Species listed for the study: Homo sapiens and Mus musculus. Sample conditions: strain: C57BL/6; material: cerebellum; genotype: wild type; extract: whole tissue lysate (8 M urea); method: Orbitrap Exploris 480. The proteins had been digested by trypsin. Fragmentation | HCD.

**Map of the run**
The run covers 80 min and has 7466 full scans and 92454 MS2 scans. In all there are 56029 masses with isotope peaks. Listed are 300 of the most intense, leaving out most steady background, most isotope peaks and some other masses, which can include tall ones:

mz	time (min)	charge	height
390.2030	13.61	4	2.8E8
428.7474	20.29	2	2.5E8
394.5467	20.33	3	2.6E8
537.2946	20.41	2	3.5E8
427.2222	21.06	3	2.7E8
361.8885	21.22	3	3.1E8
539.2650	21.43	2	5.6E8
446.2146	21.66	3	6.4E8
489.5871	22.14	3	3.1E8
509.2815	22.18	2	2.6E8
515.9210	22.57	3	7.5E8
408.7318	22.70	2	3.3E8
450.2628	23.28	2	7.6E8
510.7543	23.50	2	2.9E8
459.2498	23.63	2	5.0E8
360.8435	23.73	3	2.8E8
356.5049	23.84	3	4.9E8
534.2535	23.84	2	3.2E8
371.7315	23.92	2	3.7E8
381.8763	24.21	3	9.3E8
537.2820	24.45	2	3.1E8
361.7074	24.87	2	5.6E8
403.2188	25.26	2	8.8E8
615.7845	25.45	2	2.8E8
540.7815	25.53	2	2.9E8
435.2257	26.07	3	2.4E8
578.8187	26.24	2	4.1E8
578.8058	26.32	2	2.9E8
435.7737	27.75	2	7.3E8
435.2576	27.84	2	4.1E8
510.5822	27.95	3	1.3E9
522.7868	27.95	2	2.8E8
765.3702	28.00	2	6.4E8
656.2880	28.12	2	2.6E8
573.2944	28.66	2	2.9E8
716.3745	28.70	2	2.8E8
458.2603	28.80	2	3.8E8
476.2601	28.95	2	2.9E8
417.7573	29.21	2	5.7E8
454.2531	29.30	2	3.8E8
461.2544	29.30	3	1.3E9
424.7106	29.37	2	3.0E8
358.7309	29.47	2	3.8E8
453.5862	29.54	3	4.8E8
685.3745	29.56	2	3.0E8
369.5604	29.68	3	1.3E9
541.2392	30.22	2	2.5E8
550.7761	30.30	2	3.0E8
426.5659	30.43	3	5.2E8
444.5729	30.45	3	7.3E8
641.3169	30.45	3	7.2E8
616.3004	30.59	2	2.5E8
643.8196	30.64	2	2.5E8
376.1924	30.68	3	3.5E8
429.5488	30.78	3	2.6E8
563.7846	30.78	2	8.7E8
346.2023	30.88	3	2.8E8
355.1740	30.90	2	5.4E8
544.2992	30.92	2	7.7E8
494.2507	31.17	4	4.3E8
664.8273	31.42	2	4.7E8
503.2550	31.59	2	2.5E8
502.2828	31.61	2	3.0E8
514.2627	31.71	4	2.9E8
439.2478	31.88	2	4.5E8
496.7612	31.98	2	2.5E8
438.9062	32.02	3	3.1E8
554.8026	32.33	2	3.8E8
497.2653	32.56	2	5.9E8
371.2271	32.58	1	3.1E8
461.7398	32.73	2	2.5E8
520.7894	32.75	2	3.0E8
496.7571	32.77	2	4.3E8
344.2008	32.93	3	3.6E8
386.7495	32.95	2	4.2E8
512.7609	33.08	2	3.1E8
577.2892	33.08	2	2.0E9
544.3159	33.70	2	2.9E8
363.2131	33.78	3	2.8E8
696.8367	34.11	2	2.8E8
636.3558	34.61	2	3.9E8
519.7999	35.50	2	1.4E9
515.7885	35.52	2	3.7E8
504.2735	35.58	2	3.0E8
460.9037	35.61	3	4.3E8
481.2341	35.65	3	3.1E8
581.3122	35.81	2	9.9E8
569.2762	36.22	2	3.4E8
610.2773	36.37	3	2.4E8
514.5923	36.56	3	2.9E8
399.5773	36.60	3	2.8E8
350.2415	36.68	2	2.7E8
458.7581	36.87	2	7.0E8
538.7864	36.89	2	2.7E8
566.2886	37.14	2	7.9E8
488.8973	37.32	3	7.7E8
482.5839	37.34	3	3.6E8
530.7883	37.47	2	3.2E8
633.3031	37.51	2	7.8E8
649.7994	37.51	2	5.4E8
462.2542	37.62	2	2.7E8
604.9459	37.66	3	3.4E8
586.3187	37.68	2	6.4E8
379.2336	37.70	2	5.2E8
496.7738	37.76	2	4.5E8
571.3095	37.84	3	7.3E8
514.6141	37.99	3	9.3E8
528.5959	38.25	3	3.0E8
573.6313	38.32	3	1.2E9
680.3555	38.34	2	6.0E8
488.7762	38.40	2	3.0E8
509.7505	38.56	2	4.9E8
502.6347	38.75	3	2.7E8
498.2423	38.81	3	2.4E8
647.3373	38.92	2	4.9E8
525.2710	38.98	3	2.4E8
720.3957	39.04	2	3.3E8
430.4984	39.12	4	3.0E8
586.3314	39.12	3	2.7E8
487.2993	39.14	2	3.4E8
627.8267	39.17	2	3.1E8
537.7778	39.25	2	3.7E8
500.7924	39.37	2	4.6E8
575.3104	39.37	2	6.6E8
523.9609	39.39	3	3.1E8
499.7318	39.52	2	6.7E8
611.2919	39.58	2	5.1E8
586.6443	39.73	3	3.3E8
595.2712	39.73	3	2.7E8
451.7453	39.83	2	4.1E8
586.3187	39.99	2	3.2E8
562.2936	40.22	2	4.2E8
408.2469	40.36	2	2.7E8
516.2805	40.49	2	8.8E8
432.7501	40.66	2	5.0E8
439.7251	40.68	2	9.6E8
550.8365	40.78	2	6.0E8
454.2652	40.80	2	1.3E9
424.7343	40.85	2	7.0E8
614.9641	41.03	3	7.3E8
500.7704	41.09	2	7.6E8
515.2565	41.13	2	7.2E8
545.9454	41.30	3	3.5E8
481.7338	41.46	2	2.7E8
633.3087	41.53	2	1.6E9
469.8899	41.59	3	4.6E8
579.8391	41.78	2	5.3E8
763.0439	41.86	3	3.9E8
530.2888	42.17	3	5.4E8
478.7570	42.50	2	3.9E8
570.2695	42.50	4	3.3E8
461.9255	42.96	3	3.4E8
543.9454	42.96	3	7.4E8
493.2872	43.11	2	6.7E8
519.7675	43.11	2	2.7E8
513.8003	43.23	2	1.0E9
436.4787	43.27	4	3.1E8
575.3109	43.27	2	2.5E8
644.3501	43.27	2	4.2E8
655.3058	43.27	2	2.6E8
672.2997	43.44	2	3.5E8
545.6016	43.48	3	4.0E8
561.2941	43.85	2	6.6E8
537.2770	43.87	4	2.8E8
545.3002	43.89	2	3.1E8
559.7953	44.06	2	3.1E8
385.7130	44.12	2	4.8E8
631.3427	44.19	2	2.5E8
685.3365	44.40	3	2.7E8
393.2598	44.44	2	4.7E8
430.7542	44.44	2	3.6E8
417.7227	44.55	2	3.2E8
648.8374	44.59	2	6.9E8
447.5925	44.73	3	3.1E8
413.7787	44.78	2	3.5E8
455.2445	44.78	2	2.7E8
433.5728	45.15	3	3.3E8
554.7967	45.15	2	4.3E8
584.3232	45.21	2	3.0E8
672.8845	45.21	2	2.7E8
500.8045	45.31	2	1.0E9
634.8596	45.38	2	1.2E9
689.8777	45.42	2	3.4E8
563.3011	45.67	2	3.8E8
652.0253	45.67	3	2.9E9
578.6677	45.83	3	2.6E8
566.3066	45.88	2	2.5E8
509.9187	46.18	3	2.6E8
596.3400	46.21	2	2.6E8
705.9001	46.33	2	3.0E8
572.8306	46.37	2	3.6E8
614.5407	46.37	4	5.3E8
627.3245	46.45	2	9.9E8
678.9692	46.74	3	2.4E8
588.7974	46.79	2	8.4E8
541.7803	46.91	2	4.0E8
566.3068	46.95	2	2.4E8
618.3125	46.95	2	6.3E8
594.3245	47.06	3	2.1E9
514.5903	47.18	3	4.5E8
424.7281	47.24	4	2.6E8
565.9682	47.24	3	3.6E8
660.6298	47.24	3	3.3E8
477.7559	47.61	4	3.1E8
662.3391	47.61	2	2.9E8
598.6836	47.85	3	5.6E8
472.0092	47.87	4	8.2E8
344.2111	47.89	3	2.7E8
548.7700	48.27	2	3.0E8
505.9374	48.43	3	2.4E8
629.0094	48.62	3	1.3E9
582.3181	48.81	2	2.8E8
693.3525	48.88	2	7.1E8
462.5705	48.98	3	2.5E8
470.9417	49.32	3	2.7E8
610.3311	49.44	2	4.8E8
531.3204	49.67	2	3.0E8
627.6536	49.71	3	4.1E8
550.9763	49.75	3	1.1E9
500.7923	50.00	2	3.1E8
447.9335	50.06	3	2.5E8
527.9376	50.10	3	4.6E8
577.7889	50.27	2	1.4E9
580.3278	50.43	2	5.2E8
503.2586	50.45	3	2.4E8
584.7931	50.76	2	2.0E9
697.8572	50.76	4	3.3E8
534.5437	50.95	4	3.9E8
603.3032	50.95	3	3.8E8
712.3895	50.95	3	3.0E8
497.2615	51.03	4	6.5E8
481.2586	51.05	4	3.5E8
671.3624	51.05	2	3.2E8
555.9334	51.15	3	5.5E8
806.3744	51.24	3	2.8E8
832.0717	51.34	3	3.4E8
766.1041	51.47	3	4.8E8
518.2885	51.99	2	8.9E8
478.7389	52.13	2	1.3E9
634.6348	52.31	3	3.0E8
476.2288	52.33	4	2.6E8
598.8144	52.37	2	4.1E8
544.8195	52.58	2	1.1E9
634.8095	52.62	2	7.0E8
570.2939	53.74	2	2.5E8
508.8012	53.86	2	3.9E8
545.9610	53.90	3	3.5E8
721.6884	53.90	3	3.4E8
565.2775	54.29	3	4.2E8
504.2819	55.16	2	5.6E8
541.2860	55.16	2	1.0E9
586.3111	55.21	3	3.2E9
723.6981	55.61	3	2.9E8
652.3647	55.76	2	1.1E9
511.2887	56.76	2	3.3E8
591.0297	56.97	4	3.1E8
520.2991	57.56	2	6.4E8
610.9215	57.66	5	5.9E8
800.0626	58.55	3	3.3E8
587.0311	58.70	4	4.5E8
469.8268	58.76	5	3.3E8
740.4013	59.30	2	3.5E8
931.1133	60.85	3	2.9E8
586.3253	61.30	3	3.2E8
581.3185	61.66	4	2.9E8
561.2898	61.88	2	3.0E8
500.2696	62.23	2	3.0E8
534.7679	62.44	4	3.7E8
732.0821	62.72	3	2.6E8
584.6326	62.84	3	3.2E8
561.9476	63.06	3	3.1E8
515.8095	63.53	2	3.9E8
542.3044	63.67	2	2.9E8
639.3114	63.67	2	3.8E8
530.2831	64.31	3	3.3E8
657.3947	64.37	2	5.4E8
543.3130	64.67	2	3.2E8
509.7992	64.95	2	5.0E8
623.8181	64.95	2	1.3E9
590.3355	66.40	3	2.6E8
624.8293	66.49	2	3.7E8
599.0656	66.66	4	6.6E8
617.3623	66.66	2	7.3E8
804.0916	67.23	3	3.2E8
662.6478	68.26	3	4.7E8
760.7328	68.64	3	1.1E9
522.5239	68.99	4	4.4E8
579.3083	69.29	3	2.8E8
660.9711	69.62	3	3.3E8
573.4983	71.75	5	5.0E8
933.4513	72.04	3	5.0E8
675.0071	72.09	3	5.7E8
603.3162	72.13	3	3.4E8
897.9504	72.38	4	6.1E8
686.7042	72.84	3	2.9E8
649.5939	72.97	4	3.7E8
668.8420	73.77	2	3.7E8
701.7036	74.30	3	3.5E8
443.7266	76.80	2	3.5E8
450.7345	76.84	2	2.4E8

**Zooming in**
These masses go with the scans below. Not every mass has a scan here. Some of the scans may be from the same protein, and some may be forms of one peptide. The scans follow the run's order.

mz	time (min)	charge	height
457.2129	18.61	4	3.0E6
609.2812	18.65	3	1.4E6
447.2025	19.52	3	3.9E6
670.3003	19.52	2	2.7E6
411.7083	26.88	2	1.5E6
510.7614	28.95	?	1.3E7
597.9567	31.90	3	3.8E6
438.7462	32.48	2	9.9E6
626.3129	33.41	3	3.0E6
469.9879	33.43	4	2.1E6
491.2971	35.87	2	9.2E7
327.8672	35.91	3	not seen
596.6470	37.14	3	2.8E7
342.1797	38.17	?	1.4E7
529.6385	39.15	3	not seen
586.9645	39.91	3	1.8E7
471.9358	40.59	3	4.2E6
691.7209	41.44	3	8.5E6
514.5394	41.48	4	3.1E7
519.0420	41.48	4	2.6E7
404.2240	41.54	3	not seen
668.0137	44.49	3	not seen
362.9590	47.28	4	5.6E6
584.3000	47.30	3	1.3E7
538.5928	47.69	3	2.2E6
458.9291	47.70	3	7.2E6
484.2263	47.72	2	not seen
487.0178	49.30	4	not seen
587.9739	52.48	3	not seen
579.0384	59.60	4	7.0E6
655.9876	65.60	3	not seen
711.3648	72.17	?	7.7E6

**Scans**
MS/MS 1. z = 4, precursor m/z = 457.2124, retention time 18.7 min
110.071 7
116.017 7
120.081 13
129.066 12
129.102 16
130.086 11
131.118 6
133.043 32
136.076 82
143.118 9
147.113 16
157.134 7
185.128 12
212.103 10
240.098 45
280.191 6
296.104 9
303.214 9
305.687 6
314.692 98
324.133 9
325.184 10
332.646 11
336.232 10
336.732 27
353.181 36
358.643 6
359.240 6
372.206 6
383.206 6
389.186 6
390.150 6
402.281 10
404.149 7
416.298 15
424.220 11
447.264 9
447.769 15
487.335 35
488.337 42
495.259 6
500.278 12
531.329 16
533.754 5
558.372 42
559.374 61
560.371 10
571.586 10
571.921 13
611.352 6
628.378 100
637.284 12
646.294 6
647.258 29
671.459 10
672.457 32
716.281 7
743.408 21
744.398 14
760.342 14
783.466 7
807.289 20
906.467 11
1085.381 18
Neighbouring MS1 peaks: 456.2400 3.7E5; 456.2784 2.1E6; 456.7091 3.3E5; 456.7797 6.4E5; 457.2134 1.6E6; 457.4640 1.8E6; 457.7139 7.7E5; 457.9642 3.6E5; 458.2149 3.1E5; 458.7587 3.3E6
Explained peaks:
y1	147.113
y3	402.281
y4	531.329
y5	628.378
y5++	314.692
y6	743.408
y6++	372.206
y7	906.467
y8++	533.754
y13+++	571.586
b5	646.294
b6	760.342
y1-H2O	129.102
y1-NH3	130.086
y5-NH3	611.352
y5-H2O++	305.687
internal PER	383.206
Imm-C(cam)	133.043
Imm-Y	136.076
y13+++ M+1	571.921
Ranked matches:
- IC(+57.02)RESNC(+57.02)YDPERVK (prob. 99%)
Source protein: Clathrin heavy chain 1 (Cltc, Q68FD5)

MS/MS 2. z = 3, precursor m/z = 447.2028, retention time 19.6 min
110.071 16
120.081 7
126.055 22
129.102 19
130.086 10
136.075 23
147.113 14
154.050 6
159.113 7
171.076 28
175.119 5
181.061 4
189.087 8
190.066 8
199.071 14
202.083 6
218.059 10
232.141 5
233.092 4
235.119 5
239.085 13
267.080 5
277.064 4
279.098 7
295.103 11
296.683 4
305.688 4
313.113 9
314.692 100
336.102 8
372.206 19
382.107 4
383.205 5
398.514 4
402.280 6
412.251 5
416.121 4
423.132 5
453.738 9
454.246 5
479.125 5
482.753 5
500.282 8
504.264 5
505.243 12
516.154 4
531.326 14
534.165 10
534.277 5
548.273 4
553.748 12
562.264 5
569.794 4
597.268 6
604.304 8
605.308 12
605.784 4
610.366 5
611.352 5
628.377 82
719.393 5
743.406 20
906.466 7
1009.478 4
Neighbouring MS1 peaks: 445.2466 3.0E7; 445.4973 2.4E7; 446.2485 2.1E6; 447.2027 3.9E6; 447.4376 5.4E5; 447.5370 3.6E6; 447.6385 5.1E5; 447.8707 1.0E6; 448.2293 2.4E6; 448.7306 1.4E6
Compared with scan 1, this peptide measures about 486.23 Da lighter. The peaks in common include that scan's y1, y3, y4, y5, y5++, y6, y6++ and y7.
Explained peaks:
y1	147.113
y3	402.280
y4	531.326
y5	628.377
y5++	314.692
y6	743.406
y6++	372.206
y7	906.466
y7++	453.738
y8	1009.478
y8++	505.243
y9++	562.264
y10++	605.784
y1-H2O	129.102
y1-NH3	130.086
y5-H2O	610.366
y5-NH3	611.352
y5-H2O++	305.688
y9-NH3++	553.748
y10-NH3++	597.268
b2-H2O	199.071
b3-H2O	313.113
b4-H2O	416.121
a2	189.087
internal NC-CO	190.066
internal SN	202.083
internal NC	218.059
internal CY-CO	239.085
internal CY	267.080
internal YD	279.098
internal CYD	382.107
internal PER	383.205
Imm-Y	136.075
Ranked matches:
- ESNCYDPERVK (prob. 99%)
Source protein: Clathrin heavy chain 1 (Cltc, Q68FD5)

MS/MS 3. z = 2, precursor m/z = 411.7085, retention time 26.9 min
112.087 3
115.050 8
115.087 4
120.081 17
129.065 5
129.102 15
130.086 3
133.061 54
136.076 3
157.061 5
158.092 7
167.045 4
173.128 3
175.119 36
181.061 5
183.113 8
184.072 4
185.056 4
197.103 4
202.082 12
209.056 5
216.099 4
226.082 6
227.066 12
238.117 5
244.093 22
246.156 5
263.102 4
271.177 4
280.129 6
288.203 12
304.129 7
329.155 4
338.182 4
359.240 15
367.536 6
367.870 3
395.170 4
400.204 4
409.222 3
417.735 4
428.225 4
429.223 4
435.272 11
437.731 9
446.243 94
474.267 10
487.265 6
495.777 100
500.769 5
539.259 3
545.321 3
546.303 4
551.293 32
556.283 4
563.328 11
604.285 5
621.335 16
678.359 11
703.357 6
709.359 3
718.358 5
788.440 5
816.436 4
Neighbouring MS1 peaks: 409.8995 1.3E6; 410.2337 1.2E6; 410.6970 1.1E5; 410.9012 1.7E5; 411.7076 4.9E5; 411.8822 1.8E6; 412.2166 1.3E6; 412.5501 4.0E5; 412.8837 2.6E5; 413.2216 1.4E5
Explained peaks:
y1	175.119
y2	246.156
y3	359.240
y4	474.267
y5	621.335
b2	202.082
y1-NH3	158.092
y6-NH3	718.358
b2-H2O	184.072
b2-NH3	185.056
Imm-R-NH3	112.087
Imm-F	120.081
Ranked matches:
- SNFDLAR (prob. 99%)
Source protein: Neurofibromin (Nf1, Q04690)
Looks chimeric with: DQVGRDQFLR [z=3] - b2 244.093, y2 288.203, y3 435.272, b5 556.283, y4 563.328, y5 678.359

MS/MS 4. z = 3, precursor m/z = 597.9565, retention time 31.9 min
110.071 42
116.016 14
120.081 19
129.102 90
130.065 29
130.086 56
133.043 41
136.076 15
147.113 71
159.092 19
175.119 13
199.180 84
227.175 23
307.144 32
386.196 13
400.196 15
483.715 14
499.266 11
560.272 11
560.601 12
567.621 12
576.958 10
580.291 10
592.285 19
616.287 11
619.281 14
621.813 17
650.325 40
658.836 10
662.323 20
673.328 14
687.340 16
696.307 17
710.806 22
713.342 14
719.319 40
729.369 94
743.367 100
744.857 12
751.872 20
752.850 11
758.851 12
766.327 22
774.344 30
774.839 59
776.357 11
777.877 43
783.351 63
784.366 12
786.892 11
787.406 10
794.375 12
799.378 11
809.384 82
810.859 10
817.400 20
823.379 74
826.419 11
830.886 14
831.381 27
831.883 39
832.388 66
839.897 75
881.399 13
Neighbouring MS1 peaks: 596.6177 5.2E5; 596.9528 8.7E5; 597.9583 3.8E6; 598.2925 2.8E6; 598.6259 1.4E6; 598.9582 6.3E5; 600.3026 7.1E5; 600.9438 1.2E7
Explained peaks:
y1	147.113
y2	307.144
y7++	483.715
y9++	619.281
y11++	719.319
y12++	783.351
y13++	839.897
b2	227.175
b10++	621.813
b11++	650.325
b12++	743.367
b13++	823.379
y1-H2O	129.102
y1-NH3	130.086
y11-NH3++	710.806
y12-H2O++	774.344
y12-NH3++	774.839
y13-H2O++	830.886
y13-NH3++	831.381
a2	199.180
parent-NH3+++	592.285
Imm-C(cam)	133.043
Imm-W	159.092
y13-NH3++ M+1	831.883
y13-NH3++ M+2	832.388
Ranked matches:
- LLQAERDRMEGWC(+57.02)K (prob. 99%)
Source protein: Disks large-associated protein 1 (Dlgap1, Q9D415)

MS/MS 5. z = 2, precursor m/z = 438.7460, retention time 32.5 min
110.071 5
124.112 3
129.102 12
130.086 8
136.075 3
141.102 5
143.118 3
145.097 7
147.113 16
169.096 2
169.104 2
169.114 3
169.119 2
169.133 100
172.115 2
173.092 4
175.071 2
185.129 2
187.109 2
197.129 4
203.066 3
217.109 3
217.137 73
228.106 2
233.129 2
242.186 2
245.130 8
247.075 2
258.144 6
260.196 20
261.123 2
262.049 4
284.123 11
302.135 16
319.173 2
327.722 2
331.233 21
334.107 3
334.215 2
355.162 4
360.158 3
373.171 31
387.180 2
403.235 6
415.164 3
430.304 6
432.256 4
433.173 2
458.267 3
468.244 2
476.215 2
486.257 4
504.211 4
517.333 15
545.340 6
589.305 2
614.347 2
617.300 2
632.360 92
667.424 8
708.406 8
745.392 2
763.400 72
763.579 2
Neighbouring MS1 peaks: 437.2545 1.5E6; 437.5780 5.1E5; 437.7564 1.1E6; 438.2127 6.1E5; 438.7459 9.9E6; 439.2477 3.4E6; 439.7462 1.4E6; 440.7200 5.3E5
Explained peaks:
y1	147.113
y2	260.196
y3	331.233
y4	430.304
y5	517.333
y6	632.360
y7	763.400
b2	245.130
b3	360.158
b6	617.300
y1-H2O	129.102
y1-NH3	130.086
y2-H2O	242.186
y6-H2O	614.347
y7-H2O	745.392
a2	217.137
internal SV-H2O	169.096
internal DS-CO	175.071
internal AL	185.129
internal SV	187.109
internal DS	203.066
internal MD	247.075
internal SVA	258.144
internal DSV-H2O	284.123
internal DSV	302.135
internal MDS	334.107
internal DSVA	373.171
internal MDSV	433.173
Ranked matches:
- LMDSVALK (prob. 99%)
Source protein: CXXC motif containing zinc binding protein (Czib, Q8BHG2)

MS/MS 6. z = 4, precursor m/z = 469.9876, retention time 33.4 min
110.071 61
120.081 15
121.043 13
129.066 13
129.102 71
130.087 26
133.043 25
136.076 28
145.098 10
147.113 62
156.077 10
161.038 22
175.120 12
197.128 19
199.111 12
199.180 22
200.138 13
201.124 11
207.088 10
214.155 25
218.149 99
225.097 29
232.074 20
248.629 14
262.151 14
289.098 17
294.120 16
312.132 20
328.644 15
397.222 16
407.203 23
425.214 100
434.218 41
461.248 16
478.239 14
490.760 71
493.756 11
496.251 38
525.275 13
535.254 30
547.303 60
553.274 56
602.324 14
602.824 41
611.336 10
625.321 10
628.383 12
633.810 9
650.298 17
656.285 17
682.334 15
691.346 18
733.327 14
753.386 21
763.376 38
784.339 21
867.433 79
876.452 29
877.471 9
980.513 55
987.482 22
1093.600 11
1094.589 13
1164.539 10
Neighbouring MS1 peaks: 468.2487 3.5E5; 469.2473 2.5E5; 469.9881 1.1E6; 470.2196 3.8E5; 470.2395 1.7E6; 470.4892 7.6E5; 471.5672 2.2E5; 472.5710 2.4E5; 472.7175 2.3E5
Explained peaks:
y1	147.113
y2	218.149
y4	434.218
y6	753.386
y7	867.433
y8	980.513
y8++	490.760
y9	1093.600
y9++	547.303
y10++	611.336
y12++	691.346
b2	225.097
b3	312.132
b4	425.214
b5	496.251
b5++	248.629
b6	553.274
b7	656.285
b7++	328.644
b8	784.339
y1-H2O	129.102
y1-NH3	130.087
y2-H2O	200.138
y2-NH3	201.124
y10-H2O++	602.324
y10-NH3++	602.824
y12-H2O++	682.334
b2-H2O	207.088
b3-H2O	294.120
b4-H2O	407.203
b5-H2O	478.239
a4	397.222
a6	525.275
internal AG	129.066
internal GC-CO	133.043
internal GC	161.038
internal CQ	232.074
internal GCQ	289.098
Imm-H	110.071
Imm-Y	136.076
Ranked matches:
- HSSLAGCQIINYRTDAK (prob. 99%)
Source protein: Clathrin heavy chain 1 (Cltc, Q68FD5)

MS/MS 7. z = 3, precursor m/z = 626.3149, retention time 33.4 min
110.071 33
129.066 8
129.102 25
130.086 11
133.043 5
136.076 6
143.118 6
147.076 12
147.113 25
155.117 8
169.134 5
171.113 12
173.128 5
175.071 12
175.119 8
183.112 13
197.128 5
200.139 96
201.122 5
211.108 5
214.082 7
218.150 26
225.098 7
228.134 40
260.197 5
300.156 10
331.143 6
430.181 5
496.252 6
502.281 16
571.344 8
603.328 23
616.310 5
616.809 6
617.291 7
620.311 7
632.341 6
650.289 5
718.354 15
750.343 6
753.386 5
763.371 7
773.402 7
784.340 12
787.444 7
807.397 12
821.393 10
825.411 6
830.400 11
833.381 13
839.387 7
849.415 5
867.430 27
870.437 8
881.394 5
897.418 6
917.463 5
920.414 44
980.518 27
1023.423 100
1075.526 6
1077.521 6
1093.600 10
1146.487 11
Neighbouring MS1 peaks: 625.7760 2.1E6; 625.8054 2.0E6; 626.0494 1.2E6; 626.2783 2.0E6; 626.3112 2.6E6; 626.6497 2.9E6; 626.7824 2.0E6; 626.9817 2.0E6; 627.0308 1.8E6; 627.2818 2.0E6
The same neutral mass as scan 6, at another charge and at about the same time. The peaks in common include scan 6's b5, b8, y1, y2, y6, y7, y8 and y9.
Explained peaks:
y1	147.113
y2	218.150
y6	753.386
y7	867.430
y8	980.518
y9	1093.600
y16++	870.437
b2	225.098
b5	496.252
b8	784.340
b9	897.418
b15++	830.400
y1-H2O	129.102
y1-NH3	130.086
y2-H2O	200.139
y2-NH3	201.122
y7-H2O	849.415
y13-NH3++	718.354
b15-H2O++	821.393
parent-H2O+++	620.311
Imm-H	110.071
Imm-Y	136.076
Ranked matches:
- HSSLAGCQIINYRTDAK (prob. 99%)
Source protein: Clathrin heavy chain 1 (Cltc, Q68FD5)

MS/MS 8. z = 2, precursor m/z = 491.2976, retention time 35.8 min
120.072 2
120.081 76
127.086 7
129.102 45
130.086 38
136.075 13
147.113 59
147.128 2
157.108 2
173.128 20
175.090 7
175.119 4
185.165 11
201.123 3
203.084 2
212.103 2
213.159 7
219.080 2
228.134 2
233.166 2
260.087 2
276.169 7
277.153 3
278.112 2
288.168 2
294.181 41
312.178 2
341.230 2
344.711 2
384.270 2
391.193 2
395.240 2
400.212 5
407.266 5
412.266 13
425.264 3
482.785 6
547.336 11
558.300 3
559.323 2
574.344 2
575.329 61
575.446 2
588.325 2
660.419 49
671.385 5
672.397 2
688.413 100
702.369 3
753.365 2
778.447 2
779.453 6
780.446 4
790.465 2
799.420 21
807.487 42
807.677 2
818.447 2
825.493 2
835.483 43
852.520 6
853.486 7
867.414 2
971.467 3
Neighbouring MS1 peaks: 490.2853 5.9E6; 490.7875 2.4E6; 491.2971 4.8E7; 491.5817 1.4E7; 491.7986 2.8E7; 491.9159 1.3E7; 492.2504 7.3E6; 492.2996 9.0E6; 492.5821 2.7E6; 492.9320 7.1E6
Explained peaks:
y1	147.113
y2	294.181
y3	407.266
y7	825.493
b3	341.230
b4	412.266
b5	575.329
b5++	288.168
b6	688.413
b6++	344.711
b7	835.483
y1-H2O	129.102
y1-NH3	130.086
y2-H2O	276.169
y2-NH3	277.153
b4-NH3	395.240
b5-NH3	558.300
b6-NH3	671.385
b7-NH3	818.447
a4	384.270
a5	547.336
a6	660.419
a7	807.487
parent-NH3++	482.785
Imm-F	120.081
Imm-Y	136.075
Ranked matches:
- RIAAYLFK (prob. 99%)
Source protein: Clathrin heavy chain 1 (Cltc, Q68FD5)
Looks chimeric with: VLAMSGDPNYLHR [z=3] - y1 175.119, b2 213.159, y2 312.178, y3 425.264, y4 588.325, y5 702.369, y6 799.420, y8 971.467

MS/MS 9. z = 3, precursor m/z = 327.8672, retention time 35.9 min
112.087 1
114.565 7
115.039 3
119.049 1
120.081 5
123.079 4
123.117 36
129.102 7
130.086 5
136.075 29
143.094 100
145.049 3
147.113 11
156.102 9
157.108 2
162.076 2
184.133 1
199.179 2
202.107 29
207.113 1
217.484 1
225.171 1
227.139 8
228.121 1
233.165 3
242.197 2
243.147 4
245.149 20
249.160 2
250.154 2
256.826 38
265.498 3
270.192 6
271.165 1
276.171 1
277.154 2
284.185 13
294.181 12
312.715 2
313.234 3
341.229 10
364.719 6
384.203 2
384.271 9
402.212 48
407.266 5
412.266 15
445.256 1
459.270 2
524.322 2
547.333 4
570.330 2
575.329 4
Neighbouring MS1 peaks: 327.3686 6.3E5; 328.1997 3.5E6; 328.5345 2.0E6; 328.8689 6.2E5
Same neutral mass as scan 8, at another charge and at about the same time. Recurring here: scan 8's b3, b4, b5, y1, y2 and y3.
Explained peaks:
y1	147.113
y2	294.181
y3	407.266
y4	570.330
b2	270.192
b3	341.229
b4	412.266
b5	575.329
y1-H2O	129.102
y1-NH3	130.086
y2-H2O	276.171
y2-NH3	277.154
a2	242.197
a3	313.234
a4	384.271
a5	547.333
Imm-R-NH3	112.087
Imm-F	120.081
Imm-Y	136.075
Ranked matches:
- RIAAYLFK (prob. 99%)
Source protein: Clathrin heavy chain 1 (Cltc, Q68FD5)

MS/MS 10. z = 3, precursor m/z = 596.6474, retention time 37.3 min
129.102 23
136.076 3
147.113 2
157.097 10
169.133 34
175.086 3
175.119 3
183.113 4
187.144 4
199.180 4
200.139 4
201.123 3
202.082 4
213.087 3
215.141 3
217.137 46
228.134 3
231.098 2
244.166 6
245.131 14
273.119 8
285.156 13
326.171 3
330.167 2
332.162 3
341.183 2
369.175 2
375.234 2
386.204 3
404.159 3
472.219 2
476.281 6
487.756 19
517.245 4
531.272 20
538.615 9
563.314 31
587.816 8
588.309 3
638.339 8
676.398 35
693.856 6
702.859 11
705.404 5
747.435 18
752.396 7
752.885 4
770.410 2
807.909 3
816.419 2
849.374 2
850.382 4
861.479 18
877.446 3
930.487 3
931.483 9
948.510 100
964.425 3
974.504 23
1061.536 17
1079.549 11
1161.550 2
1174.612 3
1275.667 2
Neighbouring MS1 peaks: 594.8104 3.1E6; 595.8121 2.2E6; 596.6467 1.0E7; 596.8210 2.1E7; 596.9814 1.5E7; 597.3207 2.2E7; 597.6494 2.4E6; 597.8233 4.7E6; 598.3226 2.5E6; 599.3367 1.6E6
Explained peaks:
y1	147.113
y2	244.166
y6	705.404
y8	877.446
y9	974.504
y9++	487.756
y10	1061.536
y10++	531.272
y11	1174.612
y11++	587.816
y12	1275.667
y12++	638.339
y13++	702.859
y14++	752.396
y15++	816.419
b2	157.097
b3	285.156
y13-H2O++	693.856
y15-NH3++	807.909
a2	129.102
internal VET	330.167
Ranked matches:
- GVQVETISPGDGRTFPK (prob. 99%)
Source protein: Peptidyl-prolyl cis-trans isomerase FKBP1A (Fkbp1a, P26883)
Looks chimeric with: LMSNALSTVTR [z=2] - y1 175.119, b2 245.131, b3 332.162, y3 375.234, y4 476.281, b5 517.245, y5 563.314, y6 676.398, y7 747.435, y8 861.479, y9 948.510, y10 1079.549

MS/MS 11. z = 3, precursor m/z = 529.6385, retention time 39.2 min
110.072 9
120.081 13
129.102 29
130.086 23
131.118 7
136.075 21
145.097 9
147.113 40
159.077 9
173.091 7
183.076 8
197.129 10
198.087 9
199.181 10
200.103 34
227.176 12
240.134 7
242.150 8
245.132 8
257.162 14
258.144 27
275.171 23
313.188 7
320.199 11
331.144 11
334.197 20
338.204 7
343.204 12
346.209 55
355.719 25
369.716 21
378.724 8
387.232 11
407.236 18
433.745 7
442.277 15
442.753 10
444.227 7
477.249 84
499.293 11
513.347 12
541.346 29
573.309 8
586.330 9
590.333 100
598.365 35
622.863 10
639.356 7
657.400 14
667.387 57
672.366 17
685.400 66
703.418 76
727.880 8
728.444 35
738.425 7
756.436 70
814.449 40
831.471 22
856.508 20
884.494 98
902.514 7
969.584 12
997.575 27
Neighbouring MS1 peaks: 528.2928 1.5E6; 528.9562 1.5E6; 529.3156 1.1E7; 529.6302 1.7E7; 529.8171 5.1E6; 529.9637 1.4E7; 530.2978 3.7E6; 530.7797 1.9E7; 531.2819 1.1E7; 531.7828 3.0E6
Explained peaks:
y1	147.113
y2	275.171
y3	346.209
y4	477.249
y5	590.333
y6	703.418
y7	831.471
y8	902.514
b4	442.277
b5	541.346
b6	598.365
b7	685.400
b7++	343.204
b8	756.436
b8++	378.724
b9	884.494
b9++	442.753
b10	997.575
b10++	499.293
y1-H2O	129.102
y1-NH3	130.086
y2-H2O	257.162
y2-NH3	258.144
y5-NH3	573.309
y7-NH3	814.449
b7-H2O	667.387
b7-H2O++	334.197
b8-H2O	738.425
b8-H2O++	369.716
b9-H2O++	433.745
a5	513.347
a7	657.400
a8	728.444
a10	969.584
internal TA-CO	145.097
internal SA	159.077
internal TA	173.091
internal LL-CO	199.181
internal AQ	200.103
internal LL	227.176
internal QL	242.150
internal LM	245.132
internal AQL	313.188
internal MAQ	331.144
internal LMAQ	444.227
Ranked matches:
- IRTAVGSAQLLMAQK (prob. 99%)
Source protein: Disks large-associated protein 1 (Dlgap1, Q9D415)

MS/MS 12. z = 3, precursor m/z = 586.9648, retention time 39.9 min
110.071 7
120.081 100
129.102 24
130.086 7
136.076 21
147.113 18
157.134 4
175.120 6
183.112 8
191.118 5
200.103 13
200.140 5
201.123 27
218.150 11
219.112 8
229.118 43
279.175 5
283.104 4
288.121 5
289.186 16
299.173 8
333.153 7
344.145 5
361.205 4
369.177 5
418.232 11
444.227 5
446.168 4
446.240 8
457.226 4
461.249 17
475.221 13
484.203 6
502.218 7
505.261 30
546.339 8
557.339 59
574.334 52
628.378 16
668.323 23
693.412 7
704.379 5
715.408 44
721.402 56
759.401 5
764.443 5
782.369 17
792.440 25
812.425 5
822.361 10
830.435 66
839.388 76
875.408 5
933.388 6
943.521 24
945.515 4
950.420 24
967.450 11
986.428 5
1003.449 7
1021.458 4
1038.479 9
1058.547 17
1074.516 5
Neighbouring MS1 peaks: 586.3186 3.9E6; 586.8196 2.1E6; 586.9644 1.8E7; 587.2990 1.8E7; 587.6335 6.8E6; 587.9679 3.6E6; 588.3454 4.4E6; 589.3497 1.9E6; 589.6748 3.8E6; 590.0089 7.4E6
Explained peaks:
y1	147.113
y2	218.150
y3	289.186
y4	418.232
y5	505.261
y6	668.323
y7	782.369
y8	839.388
y9	967.450
y10	1038.479
b4	461.249
b5	574.334
b6	721.402
b6++	361.205
b7	792.440
y1-H2O	129.102
y1-NH3	130.086
y2-H2O	200.140
y2-NH3	201.123
y8-NH3	822.361
y9-NH3	950.420
y9-H2O++	475.221
y10-NH3	1021.458
b4-NH3	444.227
b6-NH3	704.379
a5	546.339
a6	693.412
a7	764.443
internal FA-CO	191.118
internal AQ	200.103
internal FA	219.112
internal SEA	288.121
internal NAL	299.173
internal FNA	333.153
internal FNAL	446.240
Imm-F	120.081
Imm-Y	136.076
Ranked matches:
- KFNALFAQGNYSEAAK (prob. 99%)
Source protein: Clathrin heavy chain 1 (Cltc, Q68FD5)
Looks chimeric with: LDIDSAPITAR [z=2] - y1 175.120, b2 229.118, b4 457.226, y5 557.339, y6 628.378, y7 715.408, y8 830.435, y9 943.521, y10 1058.547

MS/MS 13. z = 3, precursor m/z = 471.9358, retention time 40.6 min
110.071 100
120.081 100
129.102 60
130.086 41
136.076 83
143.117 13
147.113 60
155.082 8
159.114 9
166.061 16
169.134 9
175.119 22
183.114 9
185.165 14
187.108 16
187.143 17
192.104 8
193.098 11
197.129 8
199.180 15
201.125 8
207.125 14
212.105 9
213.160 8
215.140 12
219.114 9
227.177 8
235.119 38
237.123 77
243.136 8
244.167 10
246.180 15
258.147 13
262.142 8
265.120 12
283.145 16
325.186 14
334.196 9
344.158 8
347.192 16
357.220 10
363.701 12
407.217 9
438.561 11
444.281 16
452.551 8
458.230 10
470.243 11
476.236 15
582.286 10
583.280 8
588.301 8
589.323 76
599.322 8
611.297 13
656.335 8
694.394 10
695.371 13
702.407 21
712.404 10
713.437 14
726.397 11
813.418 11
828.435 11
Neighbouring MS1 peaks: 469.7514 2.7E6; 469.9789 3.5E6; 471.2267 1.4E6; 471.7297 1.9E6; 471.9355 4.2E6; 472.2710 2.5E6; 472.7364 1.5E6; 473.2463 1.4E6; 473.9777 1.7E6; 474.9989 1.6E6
Explained peaks:
y1	147.113
y3	347.192
y4	476.236
y5	589.323
y6	702.407
b4++	243.136
b5	599.322
b6	712.404
y1-H2O	129.102
y1-NH3	130.086
y2-H2O	258.147
y4-H2O	458.230
b2-H2O++	120.081
b5-NH3	582.286
b6-H2O	694.394
b6-NH3	695.371
Ranked matches:
- QKVENLLLEAEK (prob. 99%)
Source protein: Rho-associated protein kinase 2 (Rock2, P70336)

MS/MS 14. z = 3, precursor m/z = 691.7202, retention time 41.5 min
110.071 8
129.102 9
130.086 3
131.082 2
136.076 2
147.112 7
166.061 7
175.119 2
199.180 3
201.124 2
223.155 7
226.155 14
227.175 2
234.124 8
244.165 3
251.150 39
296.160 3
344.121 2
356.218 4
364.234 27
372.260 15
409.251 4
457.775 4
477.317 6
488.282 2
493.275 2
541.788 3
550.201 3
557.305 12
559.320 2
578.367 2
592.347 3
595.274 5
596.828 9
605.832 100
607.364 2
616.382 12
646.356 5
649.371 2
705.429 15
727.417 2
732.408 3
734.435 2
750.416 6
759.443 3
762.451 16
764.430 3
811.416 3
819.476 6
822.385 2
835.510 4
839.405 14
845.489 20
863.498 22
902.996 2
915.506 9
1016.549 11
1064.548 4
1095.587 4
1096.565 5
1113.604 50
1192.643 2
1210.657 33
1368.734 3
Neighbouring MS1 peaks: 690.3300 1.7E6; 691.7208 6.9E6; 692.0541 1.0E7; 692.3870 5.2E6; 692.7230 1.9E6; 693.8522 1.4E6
Explained peaks:
y1	147.112
y3	372.260
y5	616.382
y8	915.506
y9	1016.549
y10	1113.604
y10++	557.305
y11	1210.657
y11++	605.832
y13	1368.734
b2	251.150
b3	364.234
b4	477.317
b6	705.429
b7	762.451
b8	863.498
y1-H2O	129.102
y1-NH3	130.086
y6-NH3	727.417
y10-H2O	1095.587
y11-H2O	1192.643
y11-H2O++	596.828
y17-H2O++	902.996
b8-H2O	845.489
a2	223.155
internal II-CO	199.180
internal PK	226.155
internal II	227.175
internal TPP	296.160
internal IIE	356.218
internal HIIE	493.275
Imm-H	110.071
Ranked matches:
- LHIIEVGTPPTGNQPFPKK (prob. 99%)
Source protein: Clathrin heavy chain 1 (Cltc, Q68FD5)

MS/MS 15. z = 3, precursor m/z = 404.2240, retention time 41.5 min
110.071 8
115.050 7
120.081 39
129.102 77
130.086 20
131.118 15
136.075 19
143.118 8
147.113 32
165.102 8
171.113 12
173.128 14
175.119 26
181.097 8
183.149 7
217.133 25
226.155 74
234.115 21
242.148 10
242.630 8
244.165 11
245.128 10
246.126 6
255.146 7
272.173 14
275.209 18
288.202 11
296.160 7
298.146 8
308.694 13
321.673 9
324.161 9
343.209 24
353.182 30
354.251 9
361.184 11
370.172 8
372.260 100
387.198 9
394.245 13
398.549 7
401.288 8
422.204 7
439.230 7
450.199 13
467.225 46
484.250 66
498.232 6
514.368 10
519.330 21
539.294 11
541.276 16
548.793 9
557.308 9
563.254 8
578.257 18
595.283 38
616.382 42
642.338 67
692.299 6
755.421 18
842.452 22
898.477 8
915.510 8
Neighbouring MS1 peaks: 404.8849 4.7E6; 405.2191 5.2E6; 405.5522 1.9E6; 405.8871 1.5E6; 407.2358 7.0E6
Against scan 14, the neutral mass is about 862.49 Da lighter. The peaks in common include scan 14's y1, y3, y5, y8 and y10++.
Explained peaks:
y1	147.113
y2	275.209
y3	372.260
y4	519.330
y5	616.382
y5++	308.694
y8	915.510
y10++	557.308
b3	296.160
b4	353.182
b5	467.225
b6	595.283
y1-H2O	129.102
y1-NH3	130.086
y3-H2O	354.251
y8-NH3	898.477
y10-NH3++	548.793
b5-NH3	450.199
b6-NH3	578.257
a5	439.230
parent-NH3+++	398.549
internal PTGN	370.172
internal PTGNQ	498.232
Imm-F	120.081
Ranked matches:
- PPTGNQPFPKK (prob. 99%)
Source protein: Clathrin heavy chain 1 (Cltc, Q68FD5)

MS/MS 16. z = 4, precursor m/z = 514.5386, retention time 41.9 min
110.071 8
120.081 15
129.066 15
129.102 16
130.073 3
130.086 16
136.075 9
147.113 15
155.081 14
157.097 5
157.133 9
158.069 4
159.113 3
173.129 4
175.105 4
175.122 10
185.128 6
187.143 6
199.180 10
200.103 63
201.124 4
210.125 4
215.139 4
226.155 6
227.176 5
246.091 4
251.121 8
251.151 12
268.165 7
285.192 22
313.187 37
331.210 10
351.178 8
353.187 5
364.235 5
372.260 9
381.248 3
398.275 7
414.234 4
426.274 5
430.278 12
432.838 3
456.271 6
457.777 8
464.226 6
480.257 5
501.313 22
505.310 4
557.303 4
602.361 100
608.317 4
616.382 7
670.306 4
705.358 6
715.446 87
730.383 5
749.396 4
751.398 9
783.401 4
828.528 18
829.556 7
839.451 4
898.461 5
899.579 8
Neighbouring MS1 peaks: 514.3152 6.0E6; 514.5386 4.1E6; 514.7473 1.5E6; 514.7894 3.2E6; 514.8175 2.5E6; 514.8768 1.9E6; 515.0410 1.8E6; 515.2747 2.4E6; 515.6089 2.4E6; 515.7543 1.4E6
Explained peaks:
y1	147.113
y3	372.260
y5	616.382
y10++	557.303
b2	251.151
b3	364.235
y1-H2O	129.102
y1-NH3	130.086
Imm-H	110.071
Imm-F	120.081
Ranked matches:
- LHIIEVGT(-18.01)PPTGNQPFPKK (prob. 25%)
- LHIIE(-18.01)VGTPPTGNQPFPKK (prob. 10%)
Positional isomers that this scan does not fully resolve.
Source protein: Clathrin heavy chain 1 (Cltc, Q68FD5), if the peptide is right

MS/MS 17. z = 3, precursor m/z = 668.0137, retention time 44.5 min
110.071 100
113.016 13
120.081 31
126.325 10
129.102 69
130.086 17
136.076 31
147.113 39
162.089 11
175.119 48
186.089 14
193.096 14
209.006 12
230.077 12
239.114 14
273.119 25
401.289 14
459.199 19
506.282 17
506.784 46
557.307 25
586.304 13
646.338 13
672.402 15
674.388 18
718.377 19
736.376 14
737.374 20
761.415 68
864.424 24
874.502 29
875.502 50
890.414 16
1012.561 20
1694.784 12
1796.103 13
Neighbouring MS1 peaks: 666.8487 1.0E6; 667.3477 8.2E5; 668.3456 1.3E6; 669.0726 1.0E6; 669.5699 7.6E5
Explained peaks: no assignments
Ranked matches: unknown

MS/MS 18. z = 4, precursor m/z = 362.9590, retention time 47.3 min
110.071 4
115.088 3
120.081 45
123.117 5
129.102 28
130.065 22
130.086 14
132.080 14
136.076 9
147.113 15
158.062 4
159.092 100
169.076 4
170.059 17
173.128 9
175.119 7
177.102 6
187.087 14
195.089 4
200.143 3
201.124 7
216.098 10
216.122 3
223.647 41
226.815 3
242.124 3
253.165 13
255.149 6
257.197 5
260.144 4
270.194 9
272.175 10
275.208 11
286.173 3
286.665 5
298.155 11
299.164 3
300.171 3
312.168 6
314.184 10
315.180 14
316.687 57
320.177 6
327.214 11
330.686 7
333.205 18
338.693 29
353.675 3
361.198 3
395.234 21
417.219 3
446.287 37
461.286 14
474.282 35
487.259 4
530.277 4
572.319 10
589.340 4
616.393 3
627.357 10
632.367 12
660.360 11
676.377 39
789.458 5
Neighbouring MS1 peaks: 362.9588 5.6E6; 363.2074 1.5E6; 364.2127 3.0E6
Explained peaks:
y1	147.113
y2	275.208
y3	461.286
y4	589.340
y5	676.377
y5++	338.693
y6	789.458
y6++	395.234
b2	270.194
b3	327.214
b4	474.282
b5	660.360
b5++	330.686
y1-H2O	129.102
y1-NH3	130.086
y2-H2O	257.197
y4-NH3	572.319
y4-NH3++	286.665
b2-NH3	253.165
a4	446.287
a5	632.367
internal LS-CO	173.128
internal LS	201.124
internal SQ	216.098
internal WL-CO	272.175
internal WL	300.171
internal WK	315.180
internal RGF	361.198
Imm-F	120.081
Imm-W	159.092
Ranked matches:
- LRGFWLSQWKK (prob. 99%)
Source protein: Enoyl-[acyl-carrier-protein] reductase, mitochondrial (Mecr, Q9DCS3)

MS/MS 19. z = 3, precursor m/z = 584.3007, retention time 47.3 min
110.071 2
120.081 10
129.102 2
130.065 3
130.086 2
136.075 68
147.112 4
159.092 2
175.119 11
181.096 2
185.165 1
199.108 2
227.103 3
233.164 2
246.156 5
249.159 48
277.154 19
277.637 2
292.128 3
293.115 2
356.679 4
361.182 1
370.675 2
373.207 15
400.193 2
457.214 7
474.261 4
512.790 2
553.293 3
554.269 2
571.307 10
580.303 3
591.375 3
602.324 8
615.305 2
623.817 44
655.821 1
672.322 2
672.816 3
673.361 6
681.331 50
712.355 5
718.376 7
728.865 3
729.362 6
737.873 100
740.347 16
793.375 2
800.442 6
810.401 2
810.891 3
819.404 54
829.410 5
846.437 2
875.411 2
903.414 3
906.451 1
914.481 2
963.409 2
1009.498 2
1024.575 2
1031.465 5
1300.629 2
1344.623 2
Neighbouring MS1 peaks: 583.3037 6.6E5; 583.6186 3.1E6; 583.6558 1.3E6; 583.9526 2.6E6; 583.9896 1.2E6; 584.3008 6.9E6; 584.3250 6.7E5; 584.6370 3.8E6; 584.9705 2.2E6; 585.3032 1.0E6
Explained peaks:
y1	175.119
y4	591.375
y9++	580.303
y10++	623.817
y11++	681.331
y12++	737.873
y13++	819.404
b2	277.154
y6-NH3	800.442
y7-NH3	914.481
y10-NH3++	615.305
y11-NH3	1344.623
y11-H2O++	672.322
y11-NH3++	672.816
y12-H2O++	728.865
y12-NH3++	729.362
y13-H2O++	810.401
y13-NH3++	810.891
a2	249.159
internal PE-CO	199.108
internal PE	227.103
Imm-F	120.081
Imm-Y	136.075
Ranked matches:
- IYIDSNNNPERFLR (prob. 99%)
Source protein: Clathrin heavy chain 1 (Cltc, Q68FD5)
Looks chimeric with: ARGDGPWYQFPTPEK [z=3] - y1 147.112, y3 373.207, b4 400.193, b5 457.214, b6 554.269, y5 571.307, y6 718.376, b7 740.347, y7 846.437, b8 903.414, y8 1009.498, b9 1031.465

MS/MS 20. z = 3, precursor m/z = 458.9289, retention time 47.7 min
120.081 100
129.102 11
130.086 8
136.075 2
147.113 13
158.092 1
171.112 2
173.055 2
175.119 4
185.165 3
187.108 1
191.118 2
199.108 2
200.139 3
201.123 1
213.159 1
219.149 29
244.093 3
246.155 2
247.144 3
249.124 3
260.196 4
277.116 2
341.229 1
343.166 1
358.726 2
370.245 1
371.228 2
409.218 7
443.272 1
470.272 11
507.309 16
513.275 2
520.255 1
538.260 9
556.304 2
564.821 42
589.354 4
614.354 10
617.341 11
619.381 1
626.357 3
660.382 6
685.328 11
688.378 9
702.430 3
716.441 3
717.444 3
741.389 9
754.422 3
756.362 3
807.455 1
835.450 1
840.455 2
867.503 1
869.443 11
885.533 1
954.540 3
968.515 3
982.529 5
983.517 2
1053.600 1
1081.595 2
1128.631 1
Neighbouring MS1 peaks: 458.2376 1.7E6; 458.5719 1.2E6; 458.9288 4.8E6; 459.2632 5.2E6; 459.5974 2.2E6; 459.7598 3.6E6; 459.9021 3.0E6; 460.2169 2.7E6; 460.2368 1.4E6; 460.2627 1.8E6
Explained peaks:
y1	147.113
y2	260.196
y7++	443.272
y9++	507.309
y10	1128.631
y10++	564.821
y11++	614.354
b2	247.144
y1-H2O	129.102
y1-NH3	130.086
y3-H2O	370.245
y3-NH3	371.228
y10-NH3++	556.304
a2	219.149
internal DG	173.055
internal DQ	244.093
internal RLDQ	513.275
Imm-F	120.081
Ranked matches:
- FVDGALRLDQLK (prob. 99%)
Source protein: DIS3-like exonuclease 2 (Dis3l2, Q8CI75)
Looks chimeric with: RIAEFAFEYAR [z=3] - y1 175.119, y2 246.155, b3 341.229, y3 409.218, b4 470.272, y4 538.260, b5 617.341, y5 685.328, b6 688.378, y6 756.362, b7 835.450

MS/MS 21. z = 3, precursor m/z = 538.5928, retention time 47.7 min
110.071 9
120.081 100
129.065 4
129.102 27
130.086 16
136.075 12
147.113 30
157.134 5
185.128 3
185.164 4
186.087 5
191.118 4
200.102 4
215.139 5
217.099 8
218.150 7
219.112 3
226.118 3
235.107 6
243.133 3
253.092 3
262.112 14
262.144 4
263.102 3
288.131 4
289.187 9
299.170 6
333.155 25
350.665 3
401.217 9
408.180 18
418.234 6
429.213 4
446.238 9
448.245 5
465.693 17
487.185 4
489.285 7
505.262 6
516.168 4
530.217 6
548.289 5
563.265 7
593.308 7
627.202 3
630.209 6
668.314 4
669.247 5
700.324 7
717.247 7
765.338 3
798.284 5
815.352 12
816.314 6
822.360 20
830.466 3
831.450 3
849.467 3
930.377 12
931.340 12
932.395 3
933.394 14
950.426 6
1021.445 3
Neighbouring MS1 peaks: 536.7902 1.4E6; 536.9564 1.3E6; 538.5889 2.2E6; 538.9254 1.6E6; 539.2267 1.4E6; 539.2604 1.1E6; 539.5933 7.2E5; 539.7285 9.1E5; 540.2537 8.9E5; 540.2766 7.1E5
Compared with scan 12, the neutral mass is about 145.12 Da lighter. Recurring here: that scan's y1, y2, y3, y4 and y5.
Explained peaks:
y1	147.113
y2	218.150
y3	289.187
y4	418.234
y5	505.262
y7	765.338
y8	822.360
y9	950.426
y10	1021.445
b3	333.155
b4	446.238
b5	593.308
y1-H2O	129.102
y1-NH3	130.086
y9-NH3	933.394
b4-NH3	429.213
internal AL-CO	157.134
internal AL	185.128
internal NA	186.087
internal FA-CO	191.118
internal AQ	200.102
internal FA	219.112
internal NAL	299.170
Imm-F	120.081
Imm-Y	136.075
Ranked matches:
- FNALFAQGN(-17.03)YSEAAK (prob. 75%)
Source protein: Clathrin heavy chain 1 (Cltc, Q68FD5), if the peptide is right

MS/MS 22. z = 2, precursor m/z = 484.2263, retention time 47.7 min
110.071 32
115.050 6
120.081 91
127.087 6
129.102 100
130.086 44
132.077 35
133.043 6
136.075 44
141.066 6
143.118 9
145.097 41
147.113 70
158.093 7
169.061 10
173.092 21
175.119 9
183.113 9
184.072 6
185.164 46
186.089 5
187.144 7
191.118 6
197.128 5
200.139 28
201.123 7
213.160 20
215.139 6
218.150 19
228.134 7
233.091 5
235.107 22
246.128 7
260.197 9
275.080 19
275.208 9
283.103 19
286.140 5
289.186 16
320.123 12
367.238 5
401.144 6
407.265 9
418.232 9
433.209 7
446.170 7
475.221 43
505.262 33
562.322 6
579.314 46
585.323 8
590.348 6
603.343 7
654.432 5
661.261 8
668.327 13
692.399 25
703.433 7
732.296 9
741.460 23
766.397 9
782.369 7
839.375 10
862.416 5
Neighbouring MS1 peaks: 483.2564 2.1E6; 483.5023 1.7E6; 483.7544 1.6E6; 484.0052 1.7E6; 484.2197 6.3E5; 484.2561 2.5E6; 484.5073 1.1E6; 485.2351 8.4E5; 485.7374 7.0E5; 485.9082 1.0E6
Relative to scan 12, this peptide measures about 791.43 Da lighter. Recurring here: scan 12's y1, y2, y3, y4, y5, y6 and y7.
Explained peaks:
y1	147.113
y2	218.150
y3	289.186
y4	418.232
y5	505.262
y6	668.327
y7	782.369
b2	186.089
y1-H2O	129.102
y1-NH3	130.086
y2-H2O	200.139
y2-NH3	201.123
b2-NH3	169.061
b3-NH3	283.103
b4-NH3	446.170
b6-H2O	661.261
b7-H2O	732.296
a2	158.093
parent-H2O++	475.221
Imm-Y	136.075
Ranked matches:
- QGNYSEAAK (prob. 99%)
Source protein: Clathrin heavy chain 1 (Cltc, Q68FD5)

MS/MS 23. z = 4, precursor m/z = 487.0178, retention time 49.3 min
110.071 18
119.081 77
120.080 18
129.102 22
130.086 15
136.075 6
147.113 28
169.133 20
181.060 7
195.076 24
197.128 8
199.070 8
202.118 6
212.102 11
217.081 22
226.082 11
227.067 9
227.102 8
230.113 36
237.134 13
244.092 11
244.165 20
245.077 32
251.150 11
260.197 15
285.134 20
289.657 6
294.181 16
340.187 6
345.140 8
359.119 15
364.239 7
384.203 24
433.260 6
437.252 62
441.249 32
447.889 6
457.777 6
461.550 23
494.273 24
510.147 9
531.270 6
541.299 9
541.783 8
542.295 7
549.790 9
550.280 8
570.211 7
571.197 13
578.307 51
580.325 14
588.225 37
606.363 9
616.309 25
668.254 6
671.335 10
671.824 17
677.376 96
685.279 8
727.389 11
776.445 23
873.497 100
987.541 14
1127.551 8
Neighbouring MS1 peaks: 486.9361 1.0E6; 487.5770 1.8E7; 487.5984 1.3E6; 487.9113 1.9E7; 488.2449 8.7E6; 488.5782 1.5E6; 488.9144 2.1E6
Against scan 14, this peptide measures about 128.10 Da lighter. The peaks in common include scan 14's b2, b3 and y1. Shifted by that mass, divided by the ion's charge: scan 14's y3 to 244.165 (y2 here), y11++ to 541.783 (y10++ here).
Explained peaks:
y1	147.113
y2	244.165
y10++	541.783
b2	251.150
b3	364.239
b5	606.363
y1-H2O	129.102
y1-NH3	130.086
Imm-H	110.071
Imm-F	120.080
Ranked matches:
- LHIIEVGTPPTGNQPFPK (prob. 90%)
Source protein: Clathrin heavy chain 1 (Cltc, Q68FD5)

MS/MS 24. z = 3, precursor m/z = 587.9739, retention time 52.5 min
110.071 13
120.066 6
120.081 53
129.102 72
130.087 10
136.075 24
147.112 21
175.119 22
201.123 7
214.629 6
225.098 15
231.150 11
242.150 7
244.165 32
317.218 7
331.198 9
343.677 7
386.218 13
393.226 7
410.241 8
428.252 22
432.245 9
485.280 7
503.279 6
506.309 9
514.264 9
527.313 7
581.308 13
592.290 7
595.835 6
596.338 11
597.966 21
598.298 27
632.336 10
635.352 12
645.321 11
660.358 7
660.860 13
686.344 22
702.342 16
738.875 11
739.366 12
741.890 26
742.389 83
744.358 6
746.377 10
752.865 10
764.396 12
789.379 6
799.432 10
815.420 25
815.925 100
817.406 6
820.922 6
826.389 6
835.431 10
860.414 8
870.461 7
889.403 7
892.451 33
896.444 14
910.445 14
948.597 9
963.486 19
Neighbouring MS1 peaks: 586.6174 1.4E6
Explained peaks:
y1	175.119
y3	393.226
y4	506.309
y5	635.352
y6	764.396
y7	835.431
y8	892.451
y9	963.486
b6	686.344
b6++	343.677
b7	799.432
b8	870.461
y6-H2O	746.377
b9-NH3	910.445
internal LAG	242.150
Imm-F	120.081
Ranked matches:
- MAVRNNLAGAEELFAR (prob. 99%)
Source protein: Clathrin heavy chain 1 (Cltc, Q68FD5)

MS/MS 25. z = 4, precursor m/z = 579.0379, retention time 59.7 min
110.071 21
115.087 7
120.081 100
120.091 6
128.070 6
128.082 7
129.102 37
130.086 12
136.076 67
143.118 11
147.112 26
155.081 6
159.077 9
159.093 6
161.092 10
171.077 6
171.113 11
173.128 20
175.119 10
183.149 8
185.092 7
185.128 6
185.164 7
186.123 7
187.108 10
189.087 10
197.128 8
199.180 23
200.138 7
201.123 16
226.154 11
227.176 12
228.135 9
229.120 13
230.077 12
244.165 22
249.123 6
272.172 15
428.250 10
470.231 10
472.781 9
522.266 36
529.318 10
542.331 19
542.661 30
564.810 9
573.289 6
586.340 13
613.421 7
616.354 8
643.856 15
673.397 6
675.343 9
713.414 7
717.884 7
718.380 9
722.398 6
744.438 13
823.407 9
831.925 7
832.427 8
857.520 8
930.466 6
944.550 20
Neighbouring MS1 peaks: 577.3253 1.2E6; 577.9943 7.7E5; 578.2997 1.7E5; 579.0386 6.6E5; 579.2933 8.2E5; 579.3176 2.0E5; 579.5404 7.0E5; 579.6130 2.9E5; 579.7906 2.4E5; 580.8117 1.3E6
Explained peaks:
y1	147.112
y5	673.397
y6	744.438
y7	857.520
y8	944.550
y8++	472.781
y9++	529.318
y10++	586.340
y11++	643.856
y14++	831.925
b2	189.087
y1-H2O	129.102
y1-NH3	130.086
y14-NH3++	823.407
b2-H2O	171.077
a2	161.092
internal NISL	428.250
Imm-F	120.081
Imm-Y	136.076
y14++ M+1	832.427
Ranked matches:
- TSIDAYDNFDNISLAQRLEK (prob. 99%)
Source protein: Clathrin heavy chain 1 (Cltc, Q68FD5)

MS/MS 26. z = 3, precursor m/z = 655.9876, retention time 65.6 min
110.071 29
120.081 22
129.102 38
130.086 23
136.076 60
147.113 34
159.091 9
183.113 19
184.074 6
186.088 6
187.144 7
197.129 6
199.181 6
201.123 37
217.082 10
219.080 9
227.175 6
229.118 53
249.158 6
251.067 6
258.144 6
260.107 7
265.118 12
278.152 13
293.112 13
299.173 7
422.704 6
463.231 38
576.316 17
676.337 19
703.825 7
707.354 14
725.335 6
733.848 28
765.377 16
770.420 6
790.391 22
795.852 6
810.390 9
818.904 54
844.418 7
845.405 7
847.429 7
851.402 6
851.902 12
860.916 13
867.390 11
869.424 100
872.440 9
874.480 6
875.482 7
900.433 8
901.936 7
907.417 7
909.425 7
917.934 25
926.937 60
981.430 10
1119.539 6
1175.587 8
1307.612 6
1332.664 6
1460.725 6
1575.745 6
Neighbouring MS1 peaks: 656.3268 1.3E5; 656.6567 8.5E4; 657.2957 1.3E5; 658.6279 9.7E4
Explained peaks:
y1	147.113
y2	278.152
y4	463.231
y5	576.316
y6	707.354
y7	867.390
y8	981.430
y11++	676.337
y12++	733.848
y13++	790.391
y14++	818.904
y15++	869.424
y16++	926.937
b2	229.118
b8	872.440
y1-H2O	129.102
y1-NH3	130.086
y12-NH3++	725.335
y14-NH3++	810.390
y15-NH3++	860.916
y16-H2O++	917.934
a2	201.123
internal GQ	186.088
internal DT	217.082
internal QM	260.107
internal IGQ	299.173
Ranked matches:
- LDTGIDRTLNC(+57.02)MIGQMK (prob. 99%)
Source protein: Exocyst complex component 5 (Exoc5, Q3TPX4)

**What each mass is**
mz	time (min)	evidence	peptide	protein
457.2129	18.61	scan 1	IC(+57.02)RESNC(+57.02)YDPERVK	Cltc
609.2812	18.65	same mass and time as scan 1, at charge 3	IC(+57.02)RESNC(+57.02)YDPERVK	Cltc
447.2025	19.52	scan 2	ESNCYDPERVK	Cltc
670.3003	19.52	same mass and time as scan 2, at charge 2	ESNCYDPERVK	Cltc
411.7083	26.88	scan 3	SNFDLAR	Nf1
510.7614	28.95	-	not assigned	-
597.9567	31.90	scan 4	LLQAERDRMEGWC(+57.02)K	Dlgap1
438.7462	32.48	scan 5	LMDSVALK	Czib
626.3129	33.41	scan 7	HSSLAGCQIINYRTDAK	Cltc
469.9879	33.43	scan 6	HSSLAGCQIINYRTDAK	Cltc
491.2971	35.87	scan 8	RIAAYLFK	Cltc
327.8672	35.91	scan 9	RIAAYLFK	Cltc
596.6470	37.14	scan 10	GVQVETISPGDGRTFPK	Fkbp1a
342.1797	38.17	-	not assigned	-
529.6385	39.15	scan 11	IRTAVGSAQLLMAQK	Dlgap1
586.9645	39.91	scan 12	KFNALFAQGNYSEAAK	Cltc
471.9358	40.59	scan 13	QKVENLLLEAEK	Rock2
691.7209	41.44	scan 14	LHIIEVGTPPTGNQPFPKK	Cltc
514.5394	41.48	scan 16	LHIIEVGT(-18.01)PPTGNQPFPKK (only a guess)	Cltc, if the peptide is right
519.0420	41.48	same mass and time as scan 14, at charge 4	LHIIEVGTPPTGNQPFPKK	Cltc
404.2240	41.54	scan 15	PPTGNQPFPKK	Cltc
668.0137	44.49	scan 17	not assigned	-
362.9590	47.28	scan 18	LRGFWLSQWKK	Mecr
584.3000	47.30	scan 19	IYIDSNNNPERFLR	Cltc
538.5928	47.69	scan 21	FNALFAQGN(-17.03)YSEAAK (uncertain)	Cltc, if the peptide is right
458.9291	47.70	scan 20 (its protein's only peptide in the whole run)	FVDGALRLDQLK	Dis3l2 (rests on one peptide)
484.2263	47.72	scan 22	QGNYSEAAK	Cltc
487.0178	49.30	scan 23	LHIIEVGTPPTGNQPFPK	Cltc
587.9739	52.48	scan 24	MAVRNNLAGAEELFAR	Cltc
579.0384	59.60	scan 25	TSIDAYDNFDNISLAQRLEK	Cltc
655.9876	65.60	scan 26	LDTGIDRTLNC(+57.02)MIGQMK	Exoc5
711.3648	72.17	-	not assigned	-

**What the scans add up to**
- Scans 1, 2, 6, 7, 8, 9, 12, 14, 15, 19, 22, 23, 24 and 25: 12 peptides of Clathrin heavy chain 1 (Cltc, Q68FD5). These scans cover residues 145-161, 228-246, 351-382, 747-760, 882-895, 1482-1501 and 1509-1516 of its 1675 residues. Scans 16 and 21 may belong here too.
- Scans 4 and 11: 2 peptides of Disks large-associated protein 1 (Dlgap1, Q9D415). These scans cover residues 814-827 and 846-860 of its 992 residues.